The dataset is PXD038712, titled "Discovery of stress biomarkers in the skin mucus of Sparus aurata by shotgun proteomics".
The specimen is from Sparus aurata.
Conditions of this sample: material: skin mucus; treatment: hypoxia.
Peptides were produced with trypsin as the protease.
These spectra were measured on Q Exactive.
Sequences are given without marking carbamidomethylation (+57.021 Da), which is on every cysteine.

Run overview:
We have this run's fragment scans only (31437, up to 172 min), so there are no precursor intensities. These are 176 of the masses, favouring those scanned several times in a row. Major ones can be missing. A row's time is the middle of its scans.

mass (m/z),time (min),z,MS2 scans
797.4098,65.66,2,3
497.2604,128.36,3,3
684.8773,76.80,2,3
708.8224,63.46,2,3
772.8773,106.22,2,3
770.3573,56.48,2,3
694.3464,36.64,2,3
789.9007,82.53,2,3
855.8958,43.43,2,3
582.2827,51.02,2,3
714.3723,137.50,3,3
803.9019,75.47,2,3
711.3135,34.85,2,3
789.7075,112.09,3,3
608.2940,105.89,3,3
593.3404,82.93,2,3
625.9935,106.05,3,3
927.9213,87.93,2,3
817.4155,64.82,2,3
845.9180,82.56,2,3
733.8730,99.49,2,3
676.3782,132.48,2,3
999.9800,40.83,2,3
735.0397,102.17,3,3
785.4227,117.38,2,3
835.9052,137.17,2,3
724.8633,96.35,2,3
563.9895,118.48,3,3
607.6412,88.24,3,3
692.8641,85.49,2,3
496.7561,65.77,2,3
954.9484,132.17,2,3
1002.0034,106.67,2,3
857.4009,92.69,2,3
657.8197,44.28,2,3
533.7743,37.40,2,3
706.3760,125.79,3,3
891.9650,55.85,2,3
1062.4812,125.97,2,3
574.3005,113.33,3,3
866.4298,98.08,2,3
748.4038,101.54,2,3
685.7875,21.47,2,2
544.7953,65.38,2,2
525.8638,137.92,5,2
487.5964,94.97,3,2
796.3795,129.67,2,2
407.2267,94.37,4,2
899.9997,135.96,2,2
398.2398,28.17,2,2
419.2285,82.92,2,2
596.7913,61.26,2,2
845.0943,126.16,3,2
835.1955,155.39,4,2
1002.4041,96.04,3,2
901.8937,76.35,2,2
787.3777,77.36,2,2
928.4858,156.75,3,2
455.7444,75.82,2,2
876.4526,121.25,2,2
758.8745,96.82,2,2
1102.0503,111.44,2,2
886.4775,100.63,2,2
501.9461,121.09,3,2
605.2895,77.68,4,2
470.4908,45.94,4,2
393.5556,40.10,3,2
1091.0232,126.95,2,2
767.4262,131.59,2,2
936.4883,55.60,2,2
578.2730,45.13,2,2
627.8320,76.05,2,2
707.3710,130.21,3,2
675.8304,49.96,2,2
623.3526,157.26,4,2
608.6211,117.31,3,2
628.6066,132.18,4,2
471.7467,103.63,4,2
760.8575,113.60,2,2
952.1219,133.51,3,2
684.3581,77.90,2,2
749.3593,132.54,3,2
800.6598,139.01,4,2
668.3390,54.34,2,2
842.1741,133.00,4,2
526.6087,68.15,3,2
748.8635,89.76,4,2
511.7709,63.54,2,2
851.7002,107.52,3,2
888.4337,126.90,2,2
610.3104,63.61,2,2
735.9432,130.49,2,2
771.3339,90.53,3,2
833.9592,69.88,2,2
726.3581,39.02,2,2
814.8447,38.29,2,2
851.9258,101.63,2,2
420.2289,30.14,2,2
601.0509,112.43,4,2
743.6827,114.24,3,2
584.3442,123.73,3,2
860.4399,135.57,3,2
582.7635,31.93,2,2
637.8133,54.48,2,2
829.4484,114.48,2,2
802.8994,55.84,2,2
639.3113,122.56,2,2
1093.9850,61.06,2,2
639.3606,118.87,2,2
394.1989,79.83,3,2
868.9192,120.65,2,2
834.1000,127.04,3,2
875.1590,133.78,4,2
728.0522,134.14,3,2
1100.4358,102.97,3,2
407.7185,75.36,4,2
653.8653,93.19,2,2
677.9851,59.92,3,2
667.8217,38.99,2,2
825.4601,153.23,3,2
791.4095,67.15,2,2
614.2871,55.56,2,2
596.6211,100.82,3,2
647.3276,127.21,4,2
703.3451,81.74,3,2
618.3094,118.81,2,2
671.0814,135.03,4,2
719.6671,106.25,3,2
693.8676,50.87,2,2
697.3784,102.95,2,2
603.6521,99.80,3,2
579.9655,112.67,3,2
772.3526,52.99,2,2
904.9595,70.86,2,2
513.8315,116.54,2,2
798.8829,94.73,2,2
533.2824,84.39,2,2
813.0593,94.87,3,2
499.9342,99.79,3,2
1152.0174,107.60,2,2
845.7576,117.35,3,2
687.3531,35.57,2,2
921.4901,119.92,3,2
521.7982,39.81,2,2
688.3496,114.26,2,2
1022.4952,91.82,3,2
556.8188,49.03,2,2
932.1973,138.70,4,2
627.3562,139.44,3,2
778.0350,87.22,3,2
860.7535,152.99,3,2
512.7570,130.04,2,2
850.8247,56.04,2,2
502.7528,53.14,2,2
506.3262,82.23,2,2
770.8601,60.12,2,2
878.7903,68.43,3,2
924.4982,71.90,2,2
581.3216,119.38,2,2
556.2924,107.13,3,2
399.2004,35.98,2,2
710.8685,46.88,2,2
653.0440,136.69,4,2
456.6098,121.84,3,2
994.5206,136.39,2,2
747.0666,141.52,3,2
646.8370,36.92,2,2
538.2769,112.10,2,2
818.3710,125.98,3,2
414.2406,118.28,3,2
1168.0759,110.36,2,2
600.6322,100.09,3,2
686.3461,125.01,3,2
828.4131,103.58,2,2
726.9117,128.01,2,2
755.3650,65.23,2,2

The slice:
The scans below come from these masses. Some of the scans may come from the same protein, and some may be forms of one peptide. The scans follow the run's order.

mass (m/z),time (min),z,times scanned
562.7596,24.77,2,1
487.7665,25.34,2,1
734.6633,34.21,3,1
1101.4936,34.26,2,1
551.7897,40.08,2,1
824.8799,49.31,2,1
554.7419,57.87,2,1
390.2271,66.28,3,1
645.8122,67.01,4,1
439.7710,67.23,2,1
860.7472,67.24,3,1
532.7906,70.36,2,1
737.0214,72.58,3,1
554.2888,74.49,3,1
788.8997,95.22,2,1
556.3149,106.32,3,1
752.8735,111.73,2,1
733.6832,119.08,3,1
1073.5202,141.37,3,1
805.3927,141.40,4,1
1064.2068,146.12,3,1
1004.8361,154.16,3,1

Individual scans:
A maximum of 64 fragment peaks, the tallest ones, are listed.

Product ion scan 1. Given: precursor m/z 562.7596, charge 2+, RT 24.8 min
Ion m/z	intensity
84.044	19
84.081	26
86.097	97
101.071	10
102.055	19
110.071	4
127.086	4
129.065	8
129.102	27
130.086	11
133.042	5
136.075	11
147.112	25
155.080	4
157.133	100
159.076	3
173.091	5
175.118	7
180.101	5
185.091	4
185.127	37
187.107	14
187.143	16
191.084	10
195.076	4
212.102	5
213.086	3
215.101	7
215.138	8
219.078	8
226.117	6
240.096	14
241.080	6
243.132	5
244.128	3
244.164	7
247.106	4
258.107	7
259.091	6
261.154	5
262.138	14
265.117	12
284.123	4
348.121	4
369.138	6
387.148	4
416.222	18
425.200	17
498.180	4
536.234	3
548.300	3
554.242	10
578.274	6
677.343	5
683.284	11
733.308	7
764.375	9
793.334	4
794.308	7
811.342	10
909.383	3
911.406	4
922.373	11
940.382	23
Candidate peptides:
1. ALEQEEYDK: 99%
Labelled peaks: {"imm. E-H2O": 84.044, "imm. K-NH3": 84.081, "imm. L/I": 86.097, "imm. Q": 101.071, "imm. E": 102.055, "y1-H2O": 129.102, "y1-NH3": 130.086, "imm. Y": 136.075, "y1": 147.112, "a2": 157.133, "b2": 185.127, "LE-CO internal": 215.138, "EQ-H2O internal": 240.096, "EE-H2O internal": 241.080, "LE internal": 243.132, "y2-H2O": 244.128, "EQ internal": 258.107, "EE internal": 259.091, "y2": 262.138, "EQE-H2O internal": 369.138, "EQE internal": 387.148, "y3": 425.200, "y4-H2O": 536.234, "y4": 554.242, "y5": 683.284, "y6-H2O": 793.334, "y6-NH3": 794.308, "y6": 811.342, "y7-H2O": 922.373, "y7": 940.382}

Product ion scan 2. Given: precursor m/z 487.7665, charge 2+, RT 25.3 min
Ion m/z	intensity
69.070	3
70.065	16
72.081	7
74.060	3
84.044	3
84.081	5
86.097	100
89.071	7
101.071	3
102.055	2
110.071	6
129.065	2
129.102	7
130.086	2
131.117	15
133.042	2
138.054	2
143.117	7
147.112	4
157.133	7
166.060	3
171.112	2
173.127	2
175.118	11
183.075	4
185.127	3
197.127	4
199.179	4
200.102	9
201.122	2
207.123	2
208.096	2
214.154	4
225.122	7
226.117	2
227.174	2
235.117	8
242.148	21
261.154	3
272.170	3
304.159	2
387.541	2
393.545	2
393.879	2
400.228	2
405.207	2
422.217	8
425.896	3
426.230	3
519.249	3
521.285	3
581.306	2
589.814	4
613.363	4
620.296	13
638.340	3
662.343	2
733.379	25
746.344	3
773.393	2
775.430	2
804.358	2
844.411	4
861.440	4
Candidate peptides:
1. IQITNTER: 99%
Labelled peaks: {"imm. T": 74.060, "imm. E-H2O": 84.044, "imm. L/I": 86.097, "imm. Q": 101.071, "imm. E": 102.055, "y1": 175.118, "a2": 214.154, "b2-NH3": 225.122, "b2": 242.148, "y2": 304.159, "y3": 405.207, "y7-H2O++": 422.217, "y4": 519.249, "y5": 620.296, "y6": 733.379, "y7-NH3": 844.411, "y7": 861.440}

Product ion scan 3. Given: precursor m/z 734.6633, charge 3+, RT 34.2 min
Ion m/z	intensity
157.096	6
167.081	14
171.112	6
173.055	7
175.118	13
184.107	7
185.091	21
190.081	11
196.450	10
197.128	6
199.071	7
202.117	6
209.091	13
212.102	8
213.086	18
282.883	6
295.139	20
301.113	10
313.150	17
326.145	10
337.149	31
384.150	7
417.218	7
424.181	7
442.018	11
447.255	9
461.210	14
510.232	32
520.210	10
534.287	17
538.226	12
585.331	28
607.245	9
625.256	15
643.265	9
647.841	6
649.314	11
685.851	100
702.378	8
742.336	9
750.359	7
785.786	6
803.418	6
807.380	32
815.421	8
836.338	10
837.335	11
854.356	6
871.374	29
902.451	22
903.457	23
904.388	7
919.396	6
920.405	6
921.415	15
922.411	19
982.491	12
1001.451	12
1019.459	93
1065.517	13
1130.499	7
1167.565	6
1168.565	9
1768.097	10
Candidate peptides:
1. EPQSNSLDPSQPDGTDSGTAAK: 90%
Labelled peaks: {"b2-H2O": 209.091, "PQS-H2O internal": 295.139, "PQS internal": 313.150, "b3-H2O": 337.149, "b4-H2O": 424.181, "y5": 447.255, "y11++": 510.232, "y6": 534.287, "b5-H2O": 538.226, "b6-H2O": 625.256, "b6": 643.265, "y7": 649.314, "y8": 750.359, "y9": 807.380, "b8-NH3": 854.356, "b8": 871.374, "y10-H2O": 904.388, "y10": 922.411, "y11-H2O": 1001.451, "y11": 1019.459, "y12-NH3": 1130.499}

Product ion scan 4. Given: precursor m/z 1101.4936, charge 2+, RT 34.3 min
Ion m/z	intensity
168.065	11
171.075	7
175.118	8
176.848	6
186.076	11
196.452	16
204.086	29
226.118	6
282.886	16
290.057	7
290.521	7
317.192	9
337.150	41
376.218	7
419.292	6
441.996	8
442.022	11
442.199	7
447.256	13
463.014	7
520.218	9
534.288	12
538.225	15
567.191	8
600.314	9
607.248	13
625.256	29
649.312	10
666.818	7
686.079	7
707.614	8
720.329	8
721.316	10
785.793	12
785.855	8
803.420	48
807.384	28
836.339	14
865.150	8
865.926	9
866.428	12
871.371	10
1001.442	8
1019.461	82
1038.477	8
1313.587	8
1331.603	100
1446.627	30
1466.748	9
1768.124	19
Same neutral mass as scan 3, at another charge and at about the same time. Shared peaks include scan 3's b8, y5, y6, y7, y9 and y11.
Candidate peptides:
1. EPQSNSLDPSQPDGTDSGTAAK: 90%
Labelled peaks: {"PQ internal": 226.118, "b3-H2O": 337.150, "b4": 442.199, "y5": 447.256, "y6": 534.288, "b5-H2O": 538.225, "b6-H2O": 625.256, "y7": 649.312, "y9": 807.384, "b8": 871.371, "y11-H2O": 1001.442, "y11": 1019.461, "y14-H2O": 1313.587, "y14": 1331.603, "y15": 1446.627}

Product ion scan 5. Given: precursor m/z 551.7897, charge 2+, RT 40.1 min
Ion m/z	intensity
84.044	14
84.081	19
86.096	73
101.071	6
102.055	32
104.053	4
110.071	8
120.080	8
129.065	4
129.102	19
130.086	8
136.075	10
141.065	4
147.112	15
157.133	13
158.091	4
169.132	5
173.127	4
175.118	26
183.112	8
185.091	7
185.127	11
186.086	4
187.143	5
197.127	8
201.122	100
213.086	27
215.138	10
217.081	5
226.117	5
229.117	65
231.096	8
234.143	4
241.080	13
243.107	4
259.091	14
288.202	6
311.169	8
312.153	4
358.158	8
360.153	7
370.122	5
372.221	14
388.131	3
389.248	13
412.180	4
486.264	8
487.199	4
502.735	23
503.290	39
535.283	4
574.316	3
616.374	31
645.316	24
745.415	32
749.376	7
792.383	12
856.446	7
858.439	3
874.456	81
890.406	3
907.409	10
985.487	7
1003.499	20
Candidate peptides:
1. VEEEINTLR: 99%
Labelled peaks: {"imm. E-H2O": 84.044, "imm. L/I": 86.096, "imm. E": 102.055, "y1-NH3": 158.091, "y1": 175.118, "TL-CO internal": 187.143, "TL-H2O internal": 197.127, "a2": 201.122, "TL internal": 215.138, "b2": 229.117, "EE-CO internal": 231.096, "EE-H2O internal": 241.080, "EE internal": 259.091, "y2": 288.202, "b3": 358.158, "EEE-H2O internal": 370.122, "y3-NH3": 372.221, "EEE internal": 388.131, "y3": 389.248, "y4-NH3": 486.264, "b4": 487.199, "y4": 503.290, "y5": 616.374, "y6": 745.415, "y7-H2O": 856.446, "y7": 874.456, "y8-H2O": 985.487, "y8": 1003.499}

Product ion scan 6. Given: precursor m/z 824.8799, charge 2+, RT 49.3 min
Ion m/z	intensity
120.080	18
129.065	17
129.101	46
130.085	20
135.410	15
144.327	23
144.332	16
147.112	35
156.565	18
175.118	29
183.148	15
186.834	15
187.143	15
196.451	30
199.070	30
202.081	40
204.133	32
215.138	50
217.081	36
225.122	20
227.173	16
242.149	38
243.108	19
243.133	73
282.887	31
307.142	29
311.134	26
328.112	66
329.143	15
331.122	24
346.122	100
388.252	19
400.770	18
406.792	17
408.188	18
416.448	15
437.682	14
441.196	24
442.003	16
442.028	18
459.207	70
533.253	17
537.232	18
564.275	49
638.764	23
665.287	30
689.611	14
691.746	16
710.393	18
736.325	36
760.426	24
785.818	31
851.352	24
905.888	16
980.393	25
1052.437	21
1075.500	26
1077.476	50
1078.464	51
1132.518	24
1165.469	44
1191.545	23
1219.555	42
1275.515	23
Candidate peptides:
1. ELIQNAEDAGAETCK: 99%
Labelled peaks: {"y1-H2O": 129.101, "y1-NH3": 130.085, "y1": 147.112, "a2": 215.138, "b2-H2O": 225.122, "b2": 243.133, "y2": 307.142, "AGAE internal": 329.143, "y3": 408.188, "y4": 537.232, "y6": 665.287, "y7": 736.325, "y8": 851.352, "y9": 980.393, "y11": 1165.469, "y12-H2O": 1275.515}

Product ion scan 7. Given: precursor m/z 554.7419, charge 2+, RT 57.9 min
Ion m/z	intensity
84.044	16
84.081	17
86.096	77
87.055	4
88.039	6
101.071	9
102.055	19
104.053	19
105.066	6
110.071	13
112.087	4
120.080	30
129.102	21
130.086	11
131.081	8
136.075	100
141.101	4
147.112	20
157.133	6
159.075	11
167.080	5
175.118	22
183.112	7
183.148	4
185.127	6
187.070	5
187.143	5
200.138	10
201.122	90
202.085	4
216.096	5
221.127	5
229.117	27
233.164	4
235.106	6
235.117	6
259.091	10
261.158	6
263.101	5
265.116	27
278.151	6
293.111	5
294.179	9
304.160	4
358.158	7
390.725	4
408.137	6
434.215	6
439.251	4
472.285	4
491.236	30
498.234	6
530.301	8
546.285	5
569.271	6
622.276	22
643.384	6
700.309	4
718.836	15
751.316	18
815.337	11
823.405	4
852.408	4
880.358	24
Candidate peptides:
1. DIEEMGGMAR: 99%
Labelled peaks: {"imm. E-H2O": 84.044, "imm. L/I": 86.096, "a1": 88.039, "imm. E": 102.055, "imm. M": 104.053, "imm. R-NH3": 112.087, "y1": 175.118, "a2": 201.122, "b2": 229.117, "b3": 358.158, "y4": 434.215, "y5": 491.236, "y6": 622.276, "y7": 751.316, "y8": 880.358}
Probably mixed in: YEDMAGYMK (2+, m/z 554.23): y1 147.112, y2 278.151, b2 293.111, b3 408.137, y4 498.234, y5 569.271, y6 700.309, y7 815.337

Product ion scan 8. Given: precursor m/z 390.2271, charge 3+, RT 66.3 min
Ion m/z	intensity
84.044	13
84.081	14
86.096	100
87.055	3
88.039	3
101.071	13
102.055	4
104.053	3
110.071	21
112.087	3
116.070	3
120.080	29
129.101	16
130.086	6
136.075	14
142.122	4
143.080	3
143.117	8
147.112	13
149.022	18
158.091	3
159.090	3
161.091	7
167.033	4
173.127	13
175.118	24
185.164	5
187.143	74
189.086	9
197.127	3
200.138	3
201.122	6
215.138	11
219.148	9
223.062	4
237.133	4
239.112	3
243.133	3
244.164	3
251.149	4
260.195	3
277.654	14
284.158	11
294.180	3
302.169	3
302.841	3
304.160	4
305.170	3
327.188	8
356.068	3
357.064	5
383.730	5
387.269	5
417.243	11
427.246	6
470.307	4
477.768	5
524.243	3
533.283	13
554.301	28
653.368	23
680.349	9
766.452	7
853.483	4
Candidate peptides: no reliable match

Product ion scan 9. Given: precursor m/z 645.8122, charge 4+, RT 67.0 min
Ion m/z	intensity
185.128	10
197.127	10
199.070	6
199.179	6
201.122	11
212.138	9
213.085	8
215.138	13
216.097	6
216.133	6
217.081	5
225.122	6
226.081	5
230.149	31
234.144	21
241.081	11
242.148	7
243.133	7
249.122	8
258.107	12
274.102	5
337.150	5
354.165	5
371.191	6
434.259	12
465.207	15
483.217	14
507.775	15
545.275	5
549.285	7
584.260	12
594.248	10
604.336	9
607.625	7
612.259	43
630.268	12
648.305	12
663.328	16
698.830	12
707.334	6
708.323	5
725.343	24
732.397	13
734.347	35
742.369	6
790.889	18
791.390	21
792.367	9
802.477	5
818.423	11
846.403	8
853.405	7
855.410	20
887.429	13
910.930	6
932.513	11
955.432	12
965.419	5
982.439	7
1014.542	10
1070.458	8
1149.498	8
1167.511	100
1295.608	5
Candidate peptides:
1. ENKEELQELATKPDYENDSLSK: 99%
Labelled peaks: {"LA internal": 185.128, "SL internal": 201.122, "TK-H2O internal": 212.138, "PD internal": 213.085, "EL-CO internal": 215.138, "a2": 216.097, "y2-H2O": 216.133, "EL-H2O internal": 225.122, "b2-H2O": 226.081, "TK internal": 230.149, "y2": 234.144, "LQ internal": 242.148, "EL internal": 243.133, "QE internal": 258.107, "ELQ internal": 371.191, "y4": 434.259, "b4-H2O": 483.217, "y5": 549.285, "y10++": 584.260, "b5-H2O": 612.259, "b5": 630.268, "y11++": 648.305, "y6": 663.328, "y12++": 698.830, "b6-H2O": 725.343, "y13++": 734.347, "y14++": 790.889, "y14++ isotope": 791.390, "y7": 792.367, "y15-H2O++": 846.403, "b7-H2O": 853.405, "y15++": 855.410, "y16-NH3++": 910.930, "y8": 955.432, "b8-H2O": 982.439, "y9": 1070.458, "y10-H2O": 1149.498, "y10": 1167.511, "y11": 1295.608}

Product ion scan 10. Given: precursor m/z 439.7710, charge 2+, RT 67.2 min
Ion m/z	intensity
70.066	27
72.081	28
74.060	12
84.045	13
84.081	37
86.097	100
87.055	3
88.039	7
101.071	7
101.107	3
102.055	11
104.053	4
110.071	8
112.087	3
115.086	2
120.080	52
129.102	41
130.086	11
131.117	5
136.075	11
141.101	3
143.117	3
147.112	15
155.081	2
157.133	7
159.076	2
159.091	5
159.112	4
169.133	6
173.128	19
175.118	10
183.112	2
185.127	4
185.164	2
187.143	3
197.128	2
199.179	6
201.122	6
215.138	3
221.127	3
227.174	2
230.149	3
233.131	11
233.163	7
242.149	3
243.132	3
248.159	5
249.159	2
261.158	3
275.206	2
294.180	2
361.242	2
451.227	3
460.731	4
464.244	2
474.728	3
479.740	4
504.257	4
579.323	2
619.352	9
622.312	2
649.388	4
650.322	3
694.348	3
Candidate peptides: no reliable match

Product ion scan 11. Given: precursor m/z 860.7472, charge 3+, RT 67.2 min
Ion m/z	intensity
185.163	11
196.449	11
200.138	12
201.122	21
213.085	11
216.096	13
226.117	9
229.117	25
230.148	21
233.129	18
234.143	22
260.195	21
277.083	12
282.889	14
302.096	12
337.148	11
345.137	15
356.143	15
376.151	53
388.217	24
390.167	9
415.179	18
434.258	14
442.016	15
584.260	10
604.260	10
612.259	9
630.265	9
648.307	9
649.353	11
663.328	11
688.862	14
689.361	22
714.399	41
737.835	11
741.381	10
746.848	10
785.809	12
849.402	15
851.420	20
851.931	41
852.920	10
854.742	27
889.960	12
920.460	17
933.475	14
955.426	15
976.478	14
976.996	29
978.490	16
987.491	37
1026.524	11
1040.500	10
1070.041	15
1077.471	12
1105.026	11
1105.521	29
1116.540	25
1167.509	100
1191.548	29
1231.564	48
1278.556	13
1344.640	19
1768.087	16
Same neutral mass as scan 9, at another charge and at about the same time. The peaks in common include scan 9's b5, y2, y4, y6, y8, y10, y10++ and y11++.
Candidate peptides:
1. ENKEELQELATKPDYENDSLSK: 90%
Labelled peaks: {"a2": 216.096, "y2": 234.143, "y4": 434.258, "y10++": 584.260, "b5-H2O": 612.259, "b5": 630.265, "y11++": 648.307, "y6": 663.328, "precursor-H2O+++": 854.742, "y8": 955.426, "y18++": 1040.500, "y19++": 1105.026, "y10": 1167.509}

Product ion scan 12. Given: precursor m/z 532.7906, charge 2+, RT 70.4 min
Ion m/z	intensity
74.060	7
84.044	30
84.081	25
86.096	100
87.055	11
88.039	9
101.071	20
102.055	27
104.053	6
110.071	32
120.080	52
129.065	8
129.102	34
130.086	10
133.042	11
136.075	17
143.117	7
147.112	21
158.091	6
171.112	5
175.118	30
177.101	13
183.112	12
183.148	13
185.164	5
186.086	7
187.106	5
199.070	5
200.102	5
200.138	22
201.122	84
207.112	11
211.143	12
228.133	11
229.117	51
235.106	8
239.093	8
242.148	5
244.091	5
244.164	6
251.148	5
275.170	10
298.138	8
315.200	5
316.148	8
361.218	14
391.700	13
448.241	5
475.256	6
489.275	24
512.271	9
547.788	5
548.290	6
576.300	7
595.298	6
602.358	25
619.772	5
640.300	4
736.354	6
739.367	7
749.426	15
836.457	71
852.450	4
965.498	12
Candidate peptides:
1. VESFLQSVR: 99%
Labelled peaks: {"imm. E-H2O": 84.044, "imm. L/I": 86.096, "imm. Q": 101.071, "imm. E": 102.055, "imm. F": 120.080, "y1-NH3": 158.091, "y1": 175.118, "SV internal": 187.106, "a2": 201.122, "SF-CO internal": 207.112, "b2": 229.117, "SF internal": 235.106, "LQ internal": 242.148, "b3-H2O": 298.138, "b3": 316.148, "y3": 361.218, "y4": 489.275, "b5": 576.300, "y5": 602.358, "y6": 749.426, "y7": 836.457, "y8": 965.498}

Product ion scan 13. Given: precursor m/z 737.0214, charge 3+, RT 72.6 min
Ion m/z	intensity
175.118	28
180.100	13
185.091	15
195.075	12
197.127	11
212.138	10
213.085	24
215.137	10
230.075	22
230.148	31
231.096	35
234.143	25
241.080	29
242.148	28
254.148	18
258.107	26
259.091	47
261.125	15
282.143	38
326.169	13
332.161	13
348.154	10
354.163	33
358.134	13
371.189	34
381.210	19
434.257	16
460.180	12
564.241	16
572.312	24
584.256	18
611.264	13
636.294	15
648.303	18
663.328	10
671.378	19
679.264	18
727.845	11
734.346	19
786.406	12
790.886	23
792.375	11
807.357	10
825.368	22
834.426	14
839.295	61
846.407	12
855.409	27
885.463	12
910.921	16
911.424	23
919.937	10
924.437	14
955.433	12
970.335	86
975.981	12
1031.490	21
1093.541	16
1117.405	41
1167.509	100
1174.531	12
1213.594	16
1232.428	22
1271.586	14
Compared with scan 9, this peptide measures about 371.18 Da lighter. The peaks in common include that scan's y7, y8, y10, y10++, y11++, y13++, y14++ and y15++. Moved by the same mass: scan 9's b5 to 259.091 (b2 here).
Candidate peptides:
1. EELQELATKPDYENDSLSK: 99%
Labelled peaks: {"a2": 231.096, "y2": 234.143, "b2-H2O": 241.080, "b2": 259.091, "b3-H2O": 354.163, "ELQ internal": 371.189, "y4": 434.257, "y10++": 584.256, "b5-H2O": 611.264, "y11++": 648.303, "y6": 663.328, "y13++": 734.346, "y14++": 790.886, "y7": 792.375, "y15-H2O++": 846.407, "y15++": 855.409, "y16-NH3++": 910.921, "y16-NH3++ isotope": 911.424, "y8": 955.433, "y17++": 975.981, "y18-H2O++": 1031.490, "y10": 1167.509}
Probably mixed in: GANDFMCDEMER (2+, m/z 737.77): y1 175.118, b4 358.134, y4 564.241, y5 679.264, y6 839.295, y7 970.335, y8 1117.405, y9 1232.428

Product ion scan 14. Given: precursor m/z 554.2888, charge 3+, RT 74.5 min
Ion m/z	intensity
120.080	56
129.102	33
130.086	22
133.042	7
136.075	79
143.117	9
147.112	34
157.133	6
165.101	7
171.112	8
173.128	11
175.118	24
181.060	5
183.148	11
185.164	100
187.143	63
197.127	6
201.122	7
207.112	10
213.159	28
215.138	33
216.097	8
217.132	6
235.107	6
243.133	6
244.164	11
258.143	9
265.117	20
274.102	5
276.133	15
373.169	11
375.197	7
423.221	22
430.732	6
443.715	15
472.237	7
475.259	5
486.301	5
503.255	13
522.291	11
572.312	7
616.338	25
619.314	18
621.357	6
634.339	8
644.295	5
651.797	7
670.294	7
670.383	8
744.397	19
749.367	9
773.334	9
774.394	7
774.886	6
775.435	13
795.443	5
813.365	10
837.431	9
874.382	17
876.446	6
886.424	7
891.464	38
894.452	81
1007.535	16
Candidate peptides:
1. IEDRKEDPFGDVIK: 90%
Labelled peaks: {"imm. F": 120.080, "y1-H2O": 129.102, "y1-NH3": 130.086, "y1": 147.112, "a2": 215.138, "b2": 243.133, "b7++": 443.715, "b11++": 651.797, "b13-NH3++": 749.367, "y13++": 774.394, "y7": 775.435, "b7": 886.424}
Probably mixed in: VLGSEVVFEK (2+, m/z 553.81): b2 213.159, y3 423.221, y4 522.291, y5 621.357, y7 837.431, y8 894.452, y9 1007.535

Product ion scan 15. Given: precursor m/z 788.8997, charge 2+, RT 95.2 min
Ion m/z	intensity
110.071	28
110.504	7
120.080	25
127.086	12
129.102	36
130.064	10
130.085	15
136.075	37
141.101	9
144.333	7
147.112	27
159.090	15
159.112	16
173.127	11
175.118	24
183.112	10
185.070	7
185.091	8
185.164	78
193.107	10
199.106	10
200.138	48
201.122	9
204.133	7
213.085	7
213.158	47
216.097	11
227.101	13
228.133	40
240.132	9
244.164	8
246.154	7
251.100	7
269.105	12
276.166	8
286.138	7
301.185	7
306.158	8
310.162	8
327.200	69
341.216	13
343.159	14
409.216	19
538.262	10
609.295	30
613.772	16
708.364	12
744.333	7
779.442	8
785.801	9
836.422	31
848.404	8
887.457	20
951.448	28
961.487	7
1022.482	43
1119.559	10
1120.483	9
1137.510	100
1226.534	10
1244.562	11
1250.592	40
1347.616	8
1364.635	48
Candidate peptides:
1. VINIDADQVAEYAR: 99%
Labelled peaks: {"imm. Y": 136.075, "y1": 175.118, "a2": 185.164, "IN-CO internal": 200.138, "b2": 213.158, "IN internal": 228.133, "y2": 246.154, "b3": 327.200, "INI internal": 341.216, "NID internal": 343.159, "y3": 409.216, "y4": 538.262, "y5": 609.295, "y6": 708.364, "y7": 836.422, "y8": 951.448, "y9": 1022.482, "y10-NH3": 1120.483, "y10": 1137.510, "y11": 1250.592, "y12-NH3": 1347.616, "y12": 1364.635}

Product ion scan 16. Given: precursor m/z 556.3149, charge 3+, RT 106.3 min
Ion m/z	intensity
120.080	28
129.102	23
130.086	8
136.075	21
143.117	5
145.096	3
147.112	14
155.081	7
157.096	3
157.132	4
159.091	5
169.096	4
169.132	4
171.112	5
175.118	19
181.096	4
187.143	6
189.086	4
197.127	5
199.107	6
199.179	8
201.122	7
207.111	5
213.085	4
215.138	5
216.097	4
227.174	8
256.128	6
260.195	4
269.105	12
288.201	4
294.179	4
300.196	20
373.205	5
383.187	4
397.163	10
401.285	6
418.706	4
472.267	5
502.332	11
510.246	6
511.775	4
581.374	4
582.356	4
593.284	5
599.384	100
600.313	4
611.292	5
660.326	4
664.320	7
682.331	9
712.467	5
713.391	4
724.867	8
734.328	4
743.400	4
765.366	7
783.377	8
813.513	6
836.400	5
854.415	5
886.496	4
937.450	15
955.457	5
Candidate peptides:
1. MHQLTATATIPTILR: 99%
Labelled peaks: {"PT-CO internal": 171.112, "y1": 175.118, "PT-H2O internal": 181.096, "LT-CO internal": 187.143, "LT-H2O internal": 197.127, "PT internal": 199.107, "IL-CO internal": 199.179, "LT internal": 215.138, "IL internal": 227.174, "b2": 269.105, "y2": 288.201, "y5++": 300.196, "b7-H2O++": 383.187, "b3": 397.163, "y3": 401.285, "b8-H2O++": 418.706, "y4": 502.332, "b4": 510.246, "y5-H2O": 581.374, "y5-NH3": 582.356, "b5-H2O": 593.284, "y5": 599.384, "b5": 611.292, "b6-H2O": 664.320, "b6": 682.331, "y6": 712.467, "b7-H2O": 765.366, "b7": 783.377, "y7": 813.513, "b8-H2O": 836.400, "b8": 854.415, "b9-H2O": 937.450, "b9": 955.457}

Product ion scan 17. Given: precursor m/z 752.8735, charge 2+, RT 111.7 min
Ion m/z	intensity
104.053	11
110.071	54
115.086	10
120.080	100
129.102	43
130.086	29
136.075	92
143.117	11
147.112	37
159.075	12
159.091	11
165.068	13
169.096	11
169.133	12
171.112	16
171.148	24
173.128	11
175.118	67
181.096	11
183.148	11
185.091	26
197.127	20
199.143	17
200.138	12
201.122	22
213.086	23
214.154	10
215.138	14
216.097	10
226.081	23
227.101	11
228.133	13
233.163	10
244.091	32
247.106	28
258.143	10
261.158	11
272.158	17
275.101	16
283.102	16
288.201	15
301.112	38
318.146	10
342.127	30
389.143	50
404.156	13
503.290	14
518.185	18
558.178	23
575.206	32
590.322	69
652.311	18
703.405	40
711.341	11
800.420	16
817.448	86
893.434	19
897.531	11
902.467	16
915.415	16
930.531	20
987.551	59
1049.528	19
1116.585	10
Candidate peptides:
1. (pyro)-QYNEGLNLSNTIR: 99%
Labelled peaks: {"imm. Y": 136.075, "GL-CO internal": 143.117, "GL internal": 171.112, "LS-CO internal": 173.128, "y1": 175.118, "TI-H2O internal": 197.127, "LN-CO internal": 200.138, "LS internal": 201.122, "TI internal": 215.138, "NT internal": 216.097, "NE-H2O internal": 226.081, "LN internal": 228.133, "NE internal": 244.091, "a2": 247.106, "b2": 275.101, "NEG-H2O internal": 283.102, "y2": 288.201, "NEG internal": 301.112, "b3": 389.143, "y4": 503.290, "b4": 518.185, "b5-NH3": 558.178, "b5": 575.206, "y5": 590.322, "y6": 703.405, "y7-NH3": 800.420, "y7": 817.448, "b8": 915.415, "y8": 930.531, "y9": 987.551, "y10": 1116.585}

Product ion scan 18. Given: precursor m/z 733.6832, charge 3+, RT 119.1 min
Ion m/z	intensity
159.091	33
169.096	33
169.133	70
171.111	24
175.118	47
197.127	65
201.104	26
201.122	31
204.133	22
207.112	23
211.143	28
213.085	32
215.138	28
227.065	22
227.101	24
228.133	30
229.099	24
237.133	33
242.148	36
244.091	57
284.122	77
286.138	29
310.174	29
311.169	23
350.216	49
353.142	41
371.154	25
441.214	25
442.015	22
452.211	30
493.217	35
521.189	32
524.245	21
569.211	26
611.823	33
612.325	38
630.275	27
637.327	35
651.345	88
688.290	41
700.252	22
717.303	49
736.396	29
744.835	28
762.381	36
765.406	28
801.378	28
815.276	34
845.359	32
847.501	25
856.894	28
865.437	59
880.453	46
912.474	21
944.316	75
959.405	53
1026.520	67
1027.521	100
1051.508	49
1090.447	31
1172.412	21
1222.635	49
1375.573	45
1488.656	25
Candidate peptides:
1. PADSVQLLGDLMNQSHASCR: 99%
Labelled peaks: {"b2": 169.096, "y1": 175.118, "b3": 284.122, "LGD internal": 286.138, "b4-H2O": 353.142, "b4": 371.154, "b5-H2O": 452.211, "y4": 493.217, "y5": 630.275, "y12++": 688.290, "y6": 717.303, "y13++": 744.835, "y14++": 801.378, "y7": 845.359, "y15-NH3++": 856.894, "y8": 959.405, "y9": 1090.447, "y12": 1375.573, "y13": 1488.656}

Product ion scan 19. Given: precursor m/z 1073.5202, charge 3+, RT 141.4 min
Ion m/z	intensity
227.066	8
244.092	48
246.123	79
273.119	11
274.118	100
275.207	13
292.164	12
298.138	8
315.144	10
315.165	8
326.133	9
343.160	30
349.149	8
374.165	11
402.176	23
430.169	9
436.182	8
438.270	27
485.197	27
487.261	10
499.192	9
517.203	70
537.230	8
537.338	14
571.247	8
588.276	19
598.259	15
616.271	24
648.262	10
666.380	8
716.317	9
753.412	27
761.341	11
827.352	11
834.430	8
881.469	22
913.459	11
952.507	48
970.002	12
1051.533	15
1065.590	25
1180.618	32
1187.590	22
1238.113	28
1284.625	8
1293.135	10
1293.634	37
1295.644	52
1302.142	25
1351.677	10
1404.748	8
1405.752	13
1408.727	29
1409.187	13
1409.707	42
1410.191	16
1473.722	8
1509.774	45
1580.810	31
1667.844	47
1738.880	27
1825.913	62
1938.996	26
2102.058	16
Candidate peptides:
1. SWQDVQTSNAYLSASATLDDIAQSEVYKK: 99%
Labelled peaks: {"QD internal": 244.092, "a2": 246.123, "SNA internal": 273.119, "b2": 274.118, "y2": 275.207, "YK internal": 292.164, "WQ internal": 315.144, "QDV internal": 343.160, "NAY internal": 349.149, "TSNA internal": 374.165, "b3": 402.176, "WQD internal": 430.169, "SNAY internal": 436.182, "y3": 438.270, "b4-H2O": 499.192, "b4": 517.203, "y4": 537.338, "a5": 588.276, "b5-H2O": 598.259, "b5": 616.271, "y5": 666.380, "y6": 753.412, "y15++": 834.430, "y7": 881.469, "y17++": 913.459, "y8": 952.507, "y18++": 970.002, "y19++": 1051.533, "y9": 1065.590, "y10": 1180.618, "y22++": 1187.590, "y23++": 1238.113, "y24-H2O++": 1293.135, "y24-NH3++": 1293.634, "y11": 1295.644, "y24++": 1302.142, "y25++": 1351.677, "y12": 1408.727, "y26++": 1409.187, "y13": 1509.774, "y14": 1580.810, "y15": 1667.844, "y16": 1738.880, "y17": 1825.913, "y18": 1938.996, "y19": 2102.058}

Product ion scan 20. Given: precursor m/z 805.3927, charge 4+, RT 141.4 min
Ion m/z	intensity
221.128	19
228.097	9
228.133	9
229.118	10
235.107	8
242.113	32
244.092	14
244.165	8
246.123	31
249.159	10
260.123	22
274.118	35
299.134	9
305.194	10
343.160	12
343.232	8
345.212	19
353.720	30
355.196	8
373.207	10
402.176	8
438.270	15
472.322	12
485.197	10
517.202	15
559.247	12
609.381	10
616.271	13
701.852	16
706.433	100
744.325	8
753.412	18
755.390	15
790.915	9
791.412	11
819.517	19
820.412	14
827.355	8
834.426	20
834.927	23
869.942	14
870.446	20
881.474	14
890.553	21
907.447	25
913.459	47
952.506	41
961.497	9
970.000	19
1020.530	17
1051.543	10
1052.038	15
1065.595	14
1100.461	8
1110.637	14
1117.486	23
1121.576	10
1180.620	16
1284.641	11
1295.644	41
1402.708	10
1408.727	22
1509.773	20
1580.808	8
Same neutral mass as scan 19, in a different charge state and at about the same time. Recurring here: that scan's y10, y11, y12, y13, y14, y15++, y17++ and y18++.
Candidate peptides:
1. SWQDVQTSNAYLSASATLDDIAQSEVYKK: 99%
Labelled peaks: {"VQ internal": 228.133, "LD internal": 229.118, "AY internal": 235.107, "SAT-H2O internal": 242.113, "QD internal": 244.092, "a2": 246.123, "SAT internal": 260.123, "b2": 274.118, "QDV internal": 343.160, "SATL internal": 373.207, "b3": 402.176, "y3": 438.270, "b4": 517.202, "b5": 616.271, "b6": 744.325, "y6": 753.412, "y13++": 755.390, "y14++": 790.915, "y14++ isotope": 791.412, "y15++": 834.426, "y15++ isotope": 834.927, "y16++": 869.942, "y16++ isotope": 870.446, "y7": 881.474, "y17++": 913.459, "y8": 952.506, "y18-NH3++": 961.497, "y18++": 970.000, "y9": 1065.595, "b10-NH3": 1100.461, "b10": 1117.486, "y10": 1180.620, "y11": 1295.644, "y12": 1408.727, "y13": 1509.773, "y14": 1580.808}

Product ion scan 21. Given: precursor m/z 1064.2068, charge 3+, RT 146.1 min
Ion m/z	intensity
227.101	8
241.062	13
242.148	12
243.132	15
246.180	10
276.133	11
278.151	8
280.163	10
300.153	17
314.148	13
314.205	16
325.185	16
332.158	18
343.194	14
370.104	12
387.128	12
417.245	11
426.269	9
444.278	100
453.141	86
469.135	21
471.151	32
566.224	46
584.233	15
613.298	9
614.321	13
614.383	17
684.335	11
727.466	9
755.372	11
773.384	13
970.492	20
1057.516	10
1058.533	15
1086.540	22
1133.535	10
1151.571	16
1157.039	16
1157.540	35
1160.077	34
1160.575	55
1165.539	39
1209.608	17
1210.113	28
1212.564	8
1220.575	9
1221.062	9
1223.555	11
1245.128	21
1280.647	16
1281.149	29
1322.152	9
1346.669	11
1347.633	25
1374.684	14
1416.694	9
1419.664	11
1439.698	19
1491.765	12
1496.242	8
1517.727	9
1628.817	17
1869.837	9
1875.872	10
Candidate peptides:
1. TVIEGMAAVFGGTQSLHTNSFDEALGLPTVK: 90%
Labelled peaks: {"AAV internal": 242.148, "y2": 246.180, "IEG internal": 300.153, "b3": 314.205, "y4-H2O": 426.269, "y4": 444.278, "b6-H2O": 613.298, "y6": 614.383, "b7-H2O": 684.335, "y7": 727.466, "b8-H2O": 755.372, "b8": 773.384, "y18-NH3++": 970.492, "precursor-NH3+++": 1058.533, "y21++": 1086.540, "y22-NH3++": 1151.571, "y22++": 1160.077, "y22++ isotope": 1160.575, "y23++": 1209.608, "y23++ isotope": 1210.113, "b24-H2O++": 1223.555, "y24++": 1245.128, "y25++": 1280.647, "y25++ isotope": 1281.149, "y27++": 1374.684, "y14": 1491.765, "y15": 1628.817}

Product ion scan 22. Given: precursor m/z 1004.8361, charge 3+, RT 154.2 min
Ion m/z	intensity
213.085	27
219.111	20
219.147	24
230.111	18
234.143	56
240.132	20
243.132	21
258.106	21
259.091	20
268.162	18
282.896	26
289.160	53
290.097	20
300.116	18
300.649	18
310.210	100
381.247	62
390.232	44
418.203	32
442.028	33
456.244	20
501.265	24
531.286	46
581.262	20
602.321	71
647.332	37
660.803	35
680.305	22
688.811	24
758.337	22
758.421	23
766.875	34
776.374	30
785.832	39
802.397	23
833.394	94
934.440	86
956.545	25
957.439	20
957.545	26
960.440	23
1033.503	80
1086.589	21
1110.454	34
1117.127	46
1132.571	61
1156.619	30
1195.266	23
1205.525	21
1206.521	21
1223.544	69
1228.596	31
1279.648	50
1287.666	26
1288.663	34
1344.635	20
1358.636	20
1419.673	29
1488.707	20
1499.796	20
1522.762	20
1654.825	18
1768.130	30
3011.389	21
Candidate peptides:
1. MSVSMTMNGAVIPVLAMFVVTGEEQGVSK: 90%
Labelled peaks: {"y2": 234.143, "VIP internal": 310.210, "AVIP internal": 381.247, "y4": 390.232, "y5-NH3": 501.265, "y6": 647.332, "y7": 776.374, "y8": 833.394, "y9": 934.440, "y10": 1033.503, "y11": 1132.571, "b12-NH3": 1205.525, "b12-NH3 isotope": 1206.521, "y12": 1279.648}

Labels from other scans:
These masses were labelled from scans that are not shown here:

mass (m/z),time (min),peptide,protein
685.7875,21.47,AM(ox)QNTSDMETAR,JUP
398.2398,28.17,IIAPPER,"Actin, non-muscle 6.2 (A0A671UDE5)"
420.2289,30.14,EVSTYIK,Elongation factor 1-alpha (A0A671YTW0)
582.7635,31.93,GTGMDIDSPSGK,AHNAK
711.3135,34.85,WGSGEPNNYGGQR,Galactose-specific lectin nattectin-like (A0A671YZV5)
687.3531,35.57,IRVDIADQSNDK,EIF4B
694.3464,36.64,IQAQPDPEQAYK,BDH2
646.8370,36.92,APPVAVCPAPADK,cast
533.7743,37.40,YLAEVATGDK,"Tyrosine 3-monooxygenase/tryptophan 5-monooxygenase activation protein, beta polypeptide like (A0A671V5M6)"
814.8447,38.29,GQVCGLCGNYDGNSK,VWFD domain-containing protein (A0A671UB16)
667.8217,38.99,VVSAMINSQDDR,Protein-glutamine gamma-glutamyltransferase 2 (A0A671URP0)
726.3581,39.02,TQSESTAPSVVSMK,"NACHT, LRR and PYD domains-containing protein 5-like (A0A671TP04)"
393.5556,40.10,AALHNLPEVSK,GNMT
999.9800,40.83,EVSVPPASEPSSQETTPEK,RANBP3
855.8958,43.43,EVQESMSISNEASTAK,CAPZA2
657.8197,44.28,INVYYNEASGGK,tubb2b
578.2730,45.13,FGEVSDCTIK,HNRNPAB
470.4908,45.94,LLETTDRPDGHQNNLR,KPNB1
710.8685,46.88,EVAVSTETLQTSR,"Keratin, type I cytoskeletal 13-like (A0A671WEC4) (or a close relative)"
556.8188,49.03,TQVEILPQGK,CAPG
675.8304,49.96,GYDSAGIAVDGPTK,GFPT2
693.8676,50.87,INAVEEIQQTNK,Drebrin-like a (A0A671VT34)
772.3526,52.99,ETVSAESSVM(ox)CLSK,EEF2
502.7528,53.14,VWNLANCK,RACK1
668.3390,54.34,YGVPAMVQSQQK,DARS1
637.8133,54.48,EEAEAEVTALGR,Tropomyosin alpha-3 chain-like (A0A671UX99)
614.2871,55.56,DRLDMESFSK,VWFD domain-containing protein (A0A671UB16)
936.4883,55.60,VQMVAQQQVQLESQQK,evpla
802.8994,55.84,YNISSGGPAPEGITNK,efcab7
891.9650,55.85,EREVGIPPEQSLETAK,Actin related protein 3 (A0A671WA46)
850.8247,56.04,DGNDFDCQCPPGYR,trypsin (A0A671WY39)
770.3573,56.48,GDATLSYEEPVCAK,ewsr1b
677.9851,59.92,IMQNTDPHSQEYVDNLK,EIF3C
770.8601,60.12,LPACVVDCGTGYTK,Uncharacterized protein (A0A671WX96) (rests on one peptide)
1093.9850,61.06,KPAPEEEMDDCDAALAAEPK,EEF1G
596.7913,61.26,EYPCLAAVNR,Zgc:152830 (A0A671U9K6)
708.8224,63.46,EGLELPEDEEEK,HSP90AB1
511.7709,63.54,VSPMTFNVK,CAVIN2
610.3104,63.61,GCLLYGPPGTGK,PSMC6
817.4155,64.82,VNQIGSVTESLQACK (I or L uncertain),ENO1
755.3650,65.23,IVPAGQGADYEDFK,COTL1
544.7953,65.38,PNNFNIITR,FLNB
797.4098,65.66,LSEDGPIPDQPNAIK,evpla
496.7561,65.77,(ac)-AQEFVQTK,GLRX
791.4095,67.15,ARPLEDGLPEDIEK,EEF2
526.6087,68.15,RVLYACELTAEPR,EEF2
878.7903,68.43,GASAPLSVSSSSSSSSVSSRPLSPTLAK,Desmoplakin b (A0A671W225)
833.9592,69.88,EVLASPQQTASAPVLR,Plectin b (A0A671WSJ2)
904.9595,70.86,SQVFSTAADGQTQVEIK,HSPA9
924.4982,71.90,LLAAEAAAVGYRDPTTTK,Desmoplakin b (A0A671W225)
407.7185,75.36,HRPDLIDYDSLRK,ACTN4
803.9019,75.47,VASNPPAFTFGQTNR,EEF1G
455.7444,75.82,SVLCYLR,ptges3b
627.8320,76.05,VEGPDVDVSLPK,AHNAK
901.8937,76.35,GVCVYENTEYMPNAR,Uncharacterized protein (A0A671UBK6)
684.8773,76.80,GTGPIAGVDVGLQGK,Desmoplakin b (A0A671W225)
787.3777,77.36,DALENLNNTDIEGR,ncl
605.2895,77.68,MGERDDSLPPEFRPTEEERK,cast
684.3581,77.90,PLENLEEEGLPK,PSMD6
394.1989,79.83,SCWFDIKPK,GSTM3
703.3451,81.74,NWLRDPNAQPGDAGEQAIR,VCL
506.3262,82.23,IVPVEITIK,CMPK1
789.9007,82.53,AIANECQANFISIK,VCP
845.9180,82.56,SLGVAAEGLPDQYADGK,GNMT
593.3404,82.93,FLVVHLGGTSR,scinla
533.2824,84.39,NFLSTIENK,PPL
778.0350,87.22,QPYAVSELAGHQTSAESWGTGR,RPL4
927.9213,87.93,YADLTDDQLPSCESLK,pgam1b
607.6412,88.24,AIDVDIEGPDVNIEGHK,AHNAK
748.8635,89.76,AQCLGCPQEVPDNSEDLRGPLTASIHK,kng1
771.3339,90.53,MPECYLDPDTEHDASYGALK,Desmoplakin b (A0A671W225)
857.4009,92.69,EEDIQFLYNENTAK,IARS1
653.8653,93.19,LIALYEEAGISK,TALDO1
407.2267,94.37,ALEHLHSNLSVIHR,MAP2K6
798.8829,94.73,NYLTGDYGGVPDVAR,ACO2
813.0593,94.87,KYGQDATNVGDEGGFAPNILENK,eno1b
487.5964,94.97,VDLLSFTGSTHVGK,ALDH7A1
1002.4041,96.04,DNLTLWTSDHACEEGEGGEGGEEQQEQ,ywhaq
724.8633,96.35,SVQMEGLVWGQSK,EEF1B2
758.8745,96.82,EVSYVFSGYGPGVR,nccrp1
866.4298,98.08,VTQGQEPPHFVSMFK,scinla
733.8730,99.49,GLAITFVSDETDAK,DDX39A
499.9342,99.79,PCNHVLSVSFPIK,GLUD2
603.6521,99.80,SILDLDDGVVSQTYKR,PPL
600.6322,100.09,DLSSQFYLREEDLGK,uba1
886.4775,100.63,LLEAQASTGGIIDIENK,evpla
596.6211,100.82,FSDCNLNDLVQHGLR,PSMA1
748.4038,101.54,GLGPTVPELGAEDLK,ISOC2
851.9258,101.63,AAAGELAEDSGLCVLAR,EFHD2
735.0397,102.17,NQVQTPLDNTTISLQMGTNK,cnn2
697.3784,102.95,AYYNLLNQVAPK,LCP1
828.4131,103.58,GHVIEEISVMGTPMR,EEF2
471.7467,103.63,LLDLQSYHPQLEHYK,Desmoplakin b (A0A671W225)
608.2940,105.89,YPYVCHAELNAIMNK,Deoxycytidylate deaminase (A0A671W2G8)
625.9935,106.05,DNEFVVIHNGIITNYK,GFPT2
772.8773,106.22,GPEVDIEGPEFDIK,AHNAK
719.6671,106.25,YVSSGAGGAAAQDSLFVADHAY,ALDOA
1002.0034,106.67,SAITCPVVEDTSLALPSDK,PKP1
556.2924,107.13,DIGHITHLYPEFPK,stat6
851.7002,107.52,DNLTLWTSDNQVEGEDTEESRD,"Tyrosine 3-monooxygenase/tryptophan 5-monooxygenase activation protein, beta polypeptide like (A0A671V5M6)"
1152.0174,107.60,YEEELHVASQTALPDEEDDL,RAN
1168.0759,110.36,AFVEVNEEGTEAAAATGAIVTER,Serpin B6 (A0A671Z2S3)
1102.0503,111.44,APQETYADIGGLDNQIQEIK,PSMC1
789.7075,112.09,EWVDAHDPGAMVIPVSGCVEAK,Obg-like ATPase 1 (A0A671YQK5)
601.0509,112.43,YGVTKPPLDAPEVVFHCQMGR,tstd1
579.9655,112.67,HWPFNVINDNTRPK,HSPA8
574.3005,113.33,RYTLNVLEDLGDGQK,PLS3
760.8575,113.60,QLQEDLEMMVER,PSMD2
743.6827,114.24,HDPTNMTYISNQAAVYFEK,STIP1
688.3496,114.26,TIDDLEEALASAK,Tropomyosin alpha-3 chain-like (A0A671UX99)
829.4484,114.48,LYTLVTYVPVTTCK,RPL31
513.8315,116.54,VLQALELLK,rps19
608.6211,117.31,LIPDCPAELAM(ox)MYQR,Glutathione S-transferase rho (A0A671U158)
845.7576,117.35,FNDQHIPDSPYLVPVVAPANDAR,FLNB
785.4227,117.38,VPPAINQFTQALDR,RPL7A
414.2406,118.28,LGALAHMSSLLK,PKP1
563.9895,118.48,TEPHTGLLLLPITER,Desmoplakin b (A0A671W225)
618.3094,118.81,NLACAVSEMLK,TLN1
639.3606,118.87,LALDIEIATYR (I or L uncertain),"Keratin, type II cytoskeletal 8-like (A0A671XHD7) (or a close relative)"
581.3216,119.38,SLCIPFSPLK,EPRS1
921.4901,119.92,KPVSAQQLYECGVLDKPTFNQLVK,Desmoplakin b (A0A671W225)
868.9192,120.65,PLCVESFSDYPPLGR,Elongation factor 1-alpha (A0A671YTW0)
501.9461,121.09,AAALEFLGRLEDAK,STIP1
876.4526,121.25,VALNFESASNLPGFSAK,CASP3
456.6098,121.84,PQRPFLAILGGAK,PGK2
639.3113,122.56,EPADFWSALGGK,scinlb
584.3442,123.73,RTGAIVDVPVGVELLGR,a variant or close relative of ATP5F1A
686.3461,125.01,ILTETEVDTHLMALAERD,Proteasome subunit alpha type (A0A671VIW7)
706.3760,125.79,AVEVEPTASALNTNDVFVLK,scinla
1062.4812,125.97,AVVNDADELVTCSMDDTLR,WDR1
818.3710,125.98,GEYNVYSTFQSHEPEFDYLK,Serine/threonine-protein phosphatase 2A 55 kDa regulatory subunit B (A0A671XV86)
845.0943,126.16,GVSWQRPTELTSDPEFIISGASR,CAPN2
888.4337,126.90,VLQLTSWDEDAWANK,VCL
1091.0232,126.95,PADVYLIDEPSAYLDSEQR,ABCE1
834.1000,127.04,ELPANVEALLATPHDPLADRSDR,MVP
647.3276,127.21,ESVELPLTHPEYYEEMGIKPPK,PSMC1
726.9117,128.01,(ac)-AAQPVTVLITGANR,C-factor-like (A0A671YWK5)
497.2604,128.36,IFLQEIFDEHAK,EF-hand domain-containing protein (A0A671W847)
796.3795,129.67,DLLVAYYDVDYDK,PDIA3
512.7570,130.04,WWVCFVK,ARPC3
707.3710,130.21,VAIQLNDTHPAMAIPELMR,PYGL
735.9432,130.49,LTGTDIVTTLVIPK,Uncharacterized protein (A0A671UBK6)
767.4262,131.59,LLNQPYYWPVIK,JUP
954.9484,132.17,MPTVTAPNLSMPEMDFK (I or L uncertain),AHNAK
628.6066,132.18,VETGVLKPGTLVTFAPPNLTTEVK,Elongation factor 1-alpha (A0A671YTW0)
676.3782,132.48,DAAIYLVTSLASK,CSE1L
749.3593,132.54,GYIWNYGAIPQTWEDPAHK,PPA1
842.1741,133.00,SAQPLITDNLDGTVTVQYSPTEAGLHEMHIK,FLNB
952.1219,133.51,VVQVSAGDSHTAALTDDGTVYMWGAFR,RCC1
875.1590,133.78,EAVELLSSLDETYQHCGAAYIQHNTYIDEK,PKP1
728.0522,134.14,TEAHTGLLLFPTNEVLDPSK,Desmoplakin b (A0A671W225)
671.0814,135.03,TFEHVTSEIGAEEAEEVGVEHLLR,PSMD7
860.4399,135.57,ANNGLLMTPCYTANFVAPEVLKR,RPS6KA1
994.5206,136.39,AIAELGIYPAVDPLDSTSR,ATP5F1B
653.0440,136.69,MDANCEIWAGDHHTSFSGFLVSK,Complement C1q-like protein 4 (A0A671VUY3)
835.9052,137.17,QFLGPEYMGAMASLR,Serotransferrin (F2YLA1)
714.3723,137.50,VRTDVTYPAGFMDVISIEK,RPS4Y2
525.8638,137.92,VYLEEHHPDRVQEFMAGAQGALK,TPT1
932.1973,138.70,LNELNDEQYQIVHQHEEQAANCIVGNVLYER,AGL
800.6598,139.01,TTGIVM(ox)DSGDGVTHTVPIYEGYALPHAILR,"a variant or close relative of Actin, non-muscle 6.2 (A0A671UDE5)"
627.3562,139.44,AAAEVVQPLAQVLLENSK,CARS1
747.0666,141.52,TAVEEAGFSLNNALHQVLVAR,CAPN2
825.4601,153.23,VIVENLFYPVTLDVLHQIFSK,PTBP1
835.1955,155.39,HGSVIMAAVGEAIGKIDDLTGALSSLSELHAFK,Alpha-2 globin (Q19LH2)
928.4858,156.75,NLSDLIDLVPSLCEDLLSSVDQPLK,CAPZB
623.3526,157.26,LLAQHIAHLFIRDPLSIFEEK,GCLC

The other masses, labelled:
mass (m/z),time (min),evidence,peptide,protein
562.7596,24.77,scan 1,ALEQEEYDK,IFIH1
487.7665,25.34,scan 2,IQITNTER,IFIH1
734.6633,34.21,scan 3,EPQSNSLDPSQPDGTDSGTAAK,IFIH1
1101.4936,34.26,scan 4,EPQSNSLDPSQPDGTDSGTAAK,IFIH1
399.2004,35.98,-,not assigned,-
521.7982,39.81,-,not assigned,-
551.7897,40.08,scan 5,VEEEINTLR,TPD52L2
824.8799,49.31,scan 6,ELIQNAEDAGAETCK,sacs2
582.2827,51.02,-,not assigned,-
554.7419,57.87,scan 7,DIEEMGGMAR,MMUT
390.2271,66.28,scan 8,not assigned,-
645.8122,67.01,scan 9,ENKEELQELATKPDYENDSLSK,IFIH1
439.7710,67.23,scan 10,not assigned,-
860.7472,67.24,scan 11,ENKEELQELATKPDYENDSLSK,IFIH1
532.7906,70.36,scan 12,VESFLQSVR,GALK2
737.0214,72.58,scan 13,EELQELATKPDYENDSLSK,IFIH1
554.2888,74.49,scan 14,IEDRKEDPFGDVIK,IFIH1
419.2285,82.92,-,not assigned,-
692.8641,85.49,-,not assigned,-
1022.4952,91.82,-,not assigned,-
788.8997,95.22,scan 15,VINIDADQVAEYAR,sacs2
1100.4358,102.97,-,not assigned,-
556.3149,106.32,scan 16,MHQLTATATIPTILR,FGG
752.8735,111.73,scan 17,(pyro)-QYNEGLNLSNTIR,IFIH1
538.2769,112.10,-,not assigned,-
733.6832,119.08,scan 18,PADSVQLLGDLMNQSHASCR,GALK2
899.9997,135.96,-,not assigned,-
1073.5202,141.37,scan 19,SWQDVQTSNAYLSASATLDDIAQSEVYKK,TPD52L2
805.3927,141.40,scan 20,SWQDVQTSNAYLSASATLDDIAQSEVYKK,TPD52L2
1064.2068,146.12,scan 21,TVIEGMAAVFGGTQSLHTNSFDEALGLPTVK,MMUT
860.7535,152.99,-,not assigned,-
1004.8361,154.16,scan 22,MSVSMTMNGAVIPVLAMFVVTGEEQGVSK,MMUT

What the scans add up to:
- Scans 1, 2, 3, 4, 9, 11, 13, 14 and 17: 7 peptides of RNA helicase (IFIH1, A0A671Y2L6). These scans cover residues 252-273, 511-524, 575-587, 615-622, 630-651 and 810-818 of its 979 residues.
- Scans 5, 19 and 20: 2 peptides of Tpd52 like 2b (TPD52L2, A0A671Z1E7). These scans cover residues 60-68 and 100-128 of its 227 residues.
- Scans 6 and 15: 2 peptides of HEPN domain-containing protein (sacs2, A0A671Z436). These scans cover residues 636-649 and 1361-1375 of its 4200 residues.
- Scans 7, 21 and 22: 3 peptides of Methylmalonyl-CoA mutase, mitochondrial (MMUT, A0A671UGK9). These scans cover residues 186-214, 374-404 and 452-461 of its 754 residues.
- Scans 12 and 18: 2 peptides of N-acetylgalactosamine kinase (GALK2, A0A671VW61). These scans cover residues 358-377 and 422-430 of its 463 residues.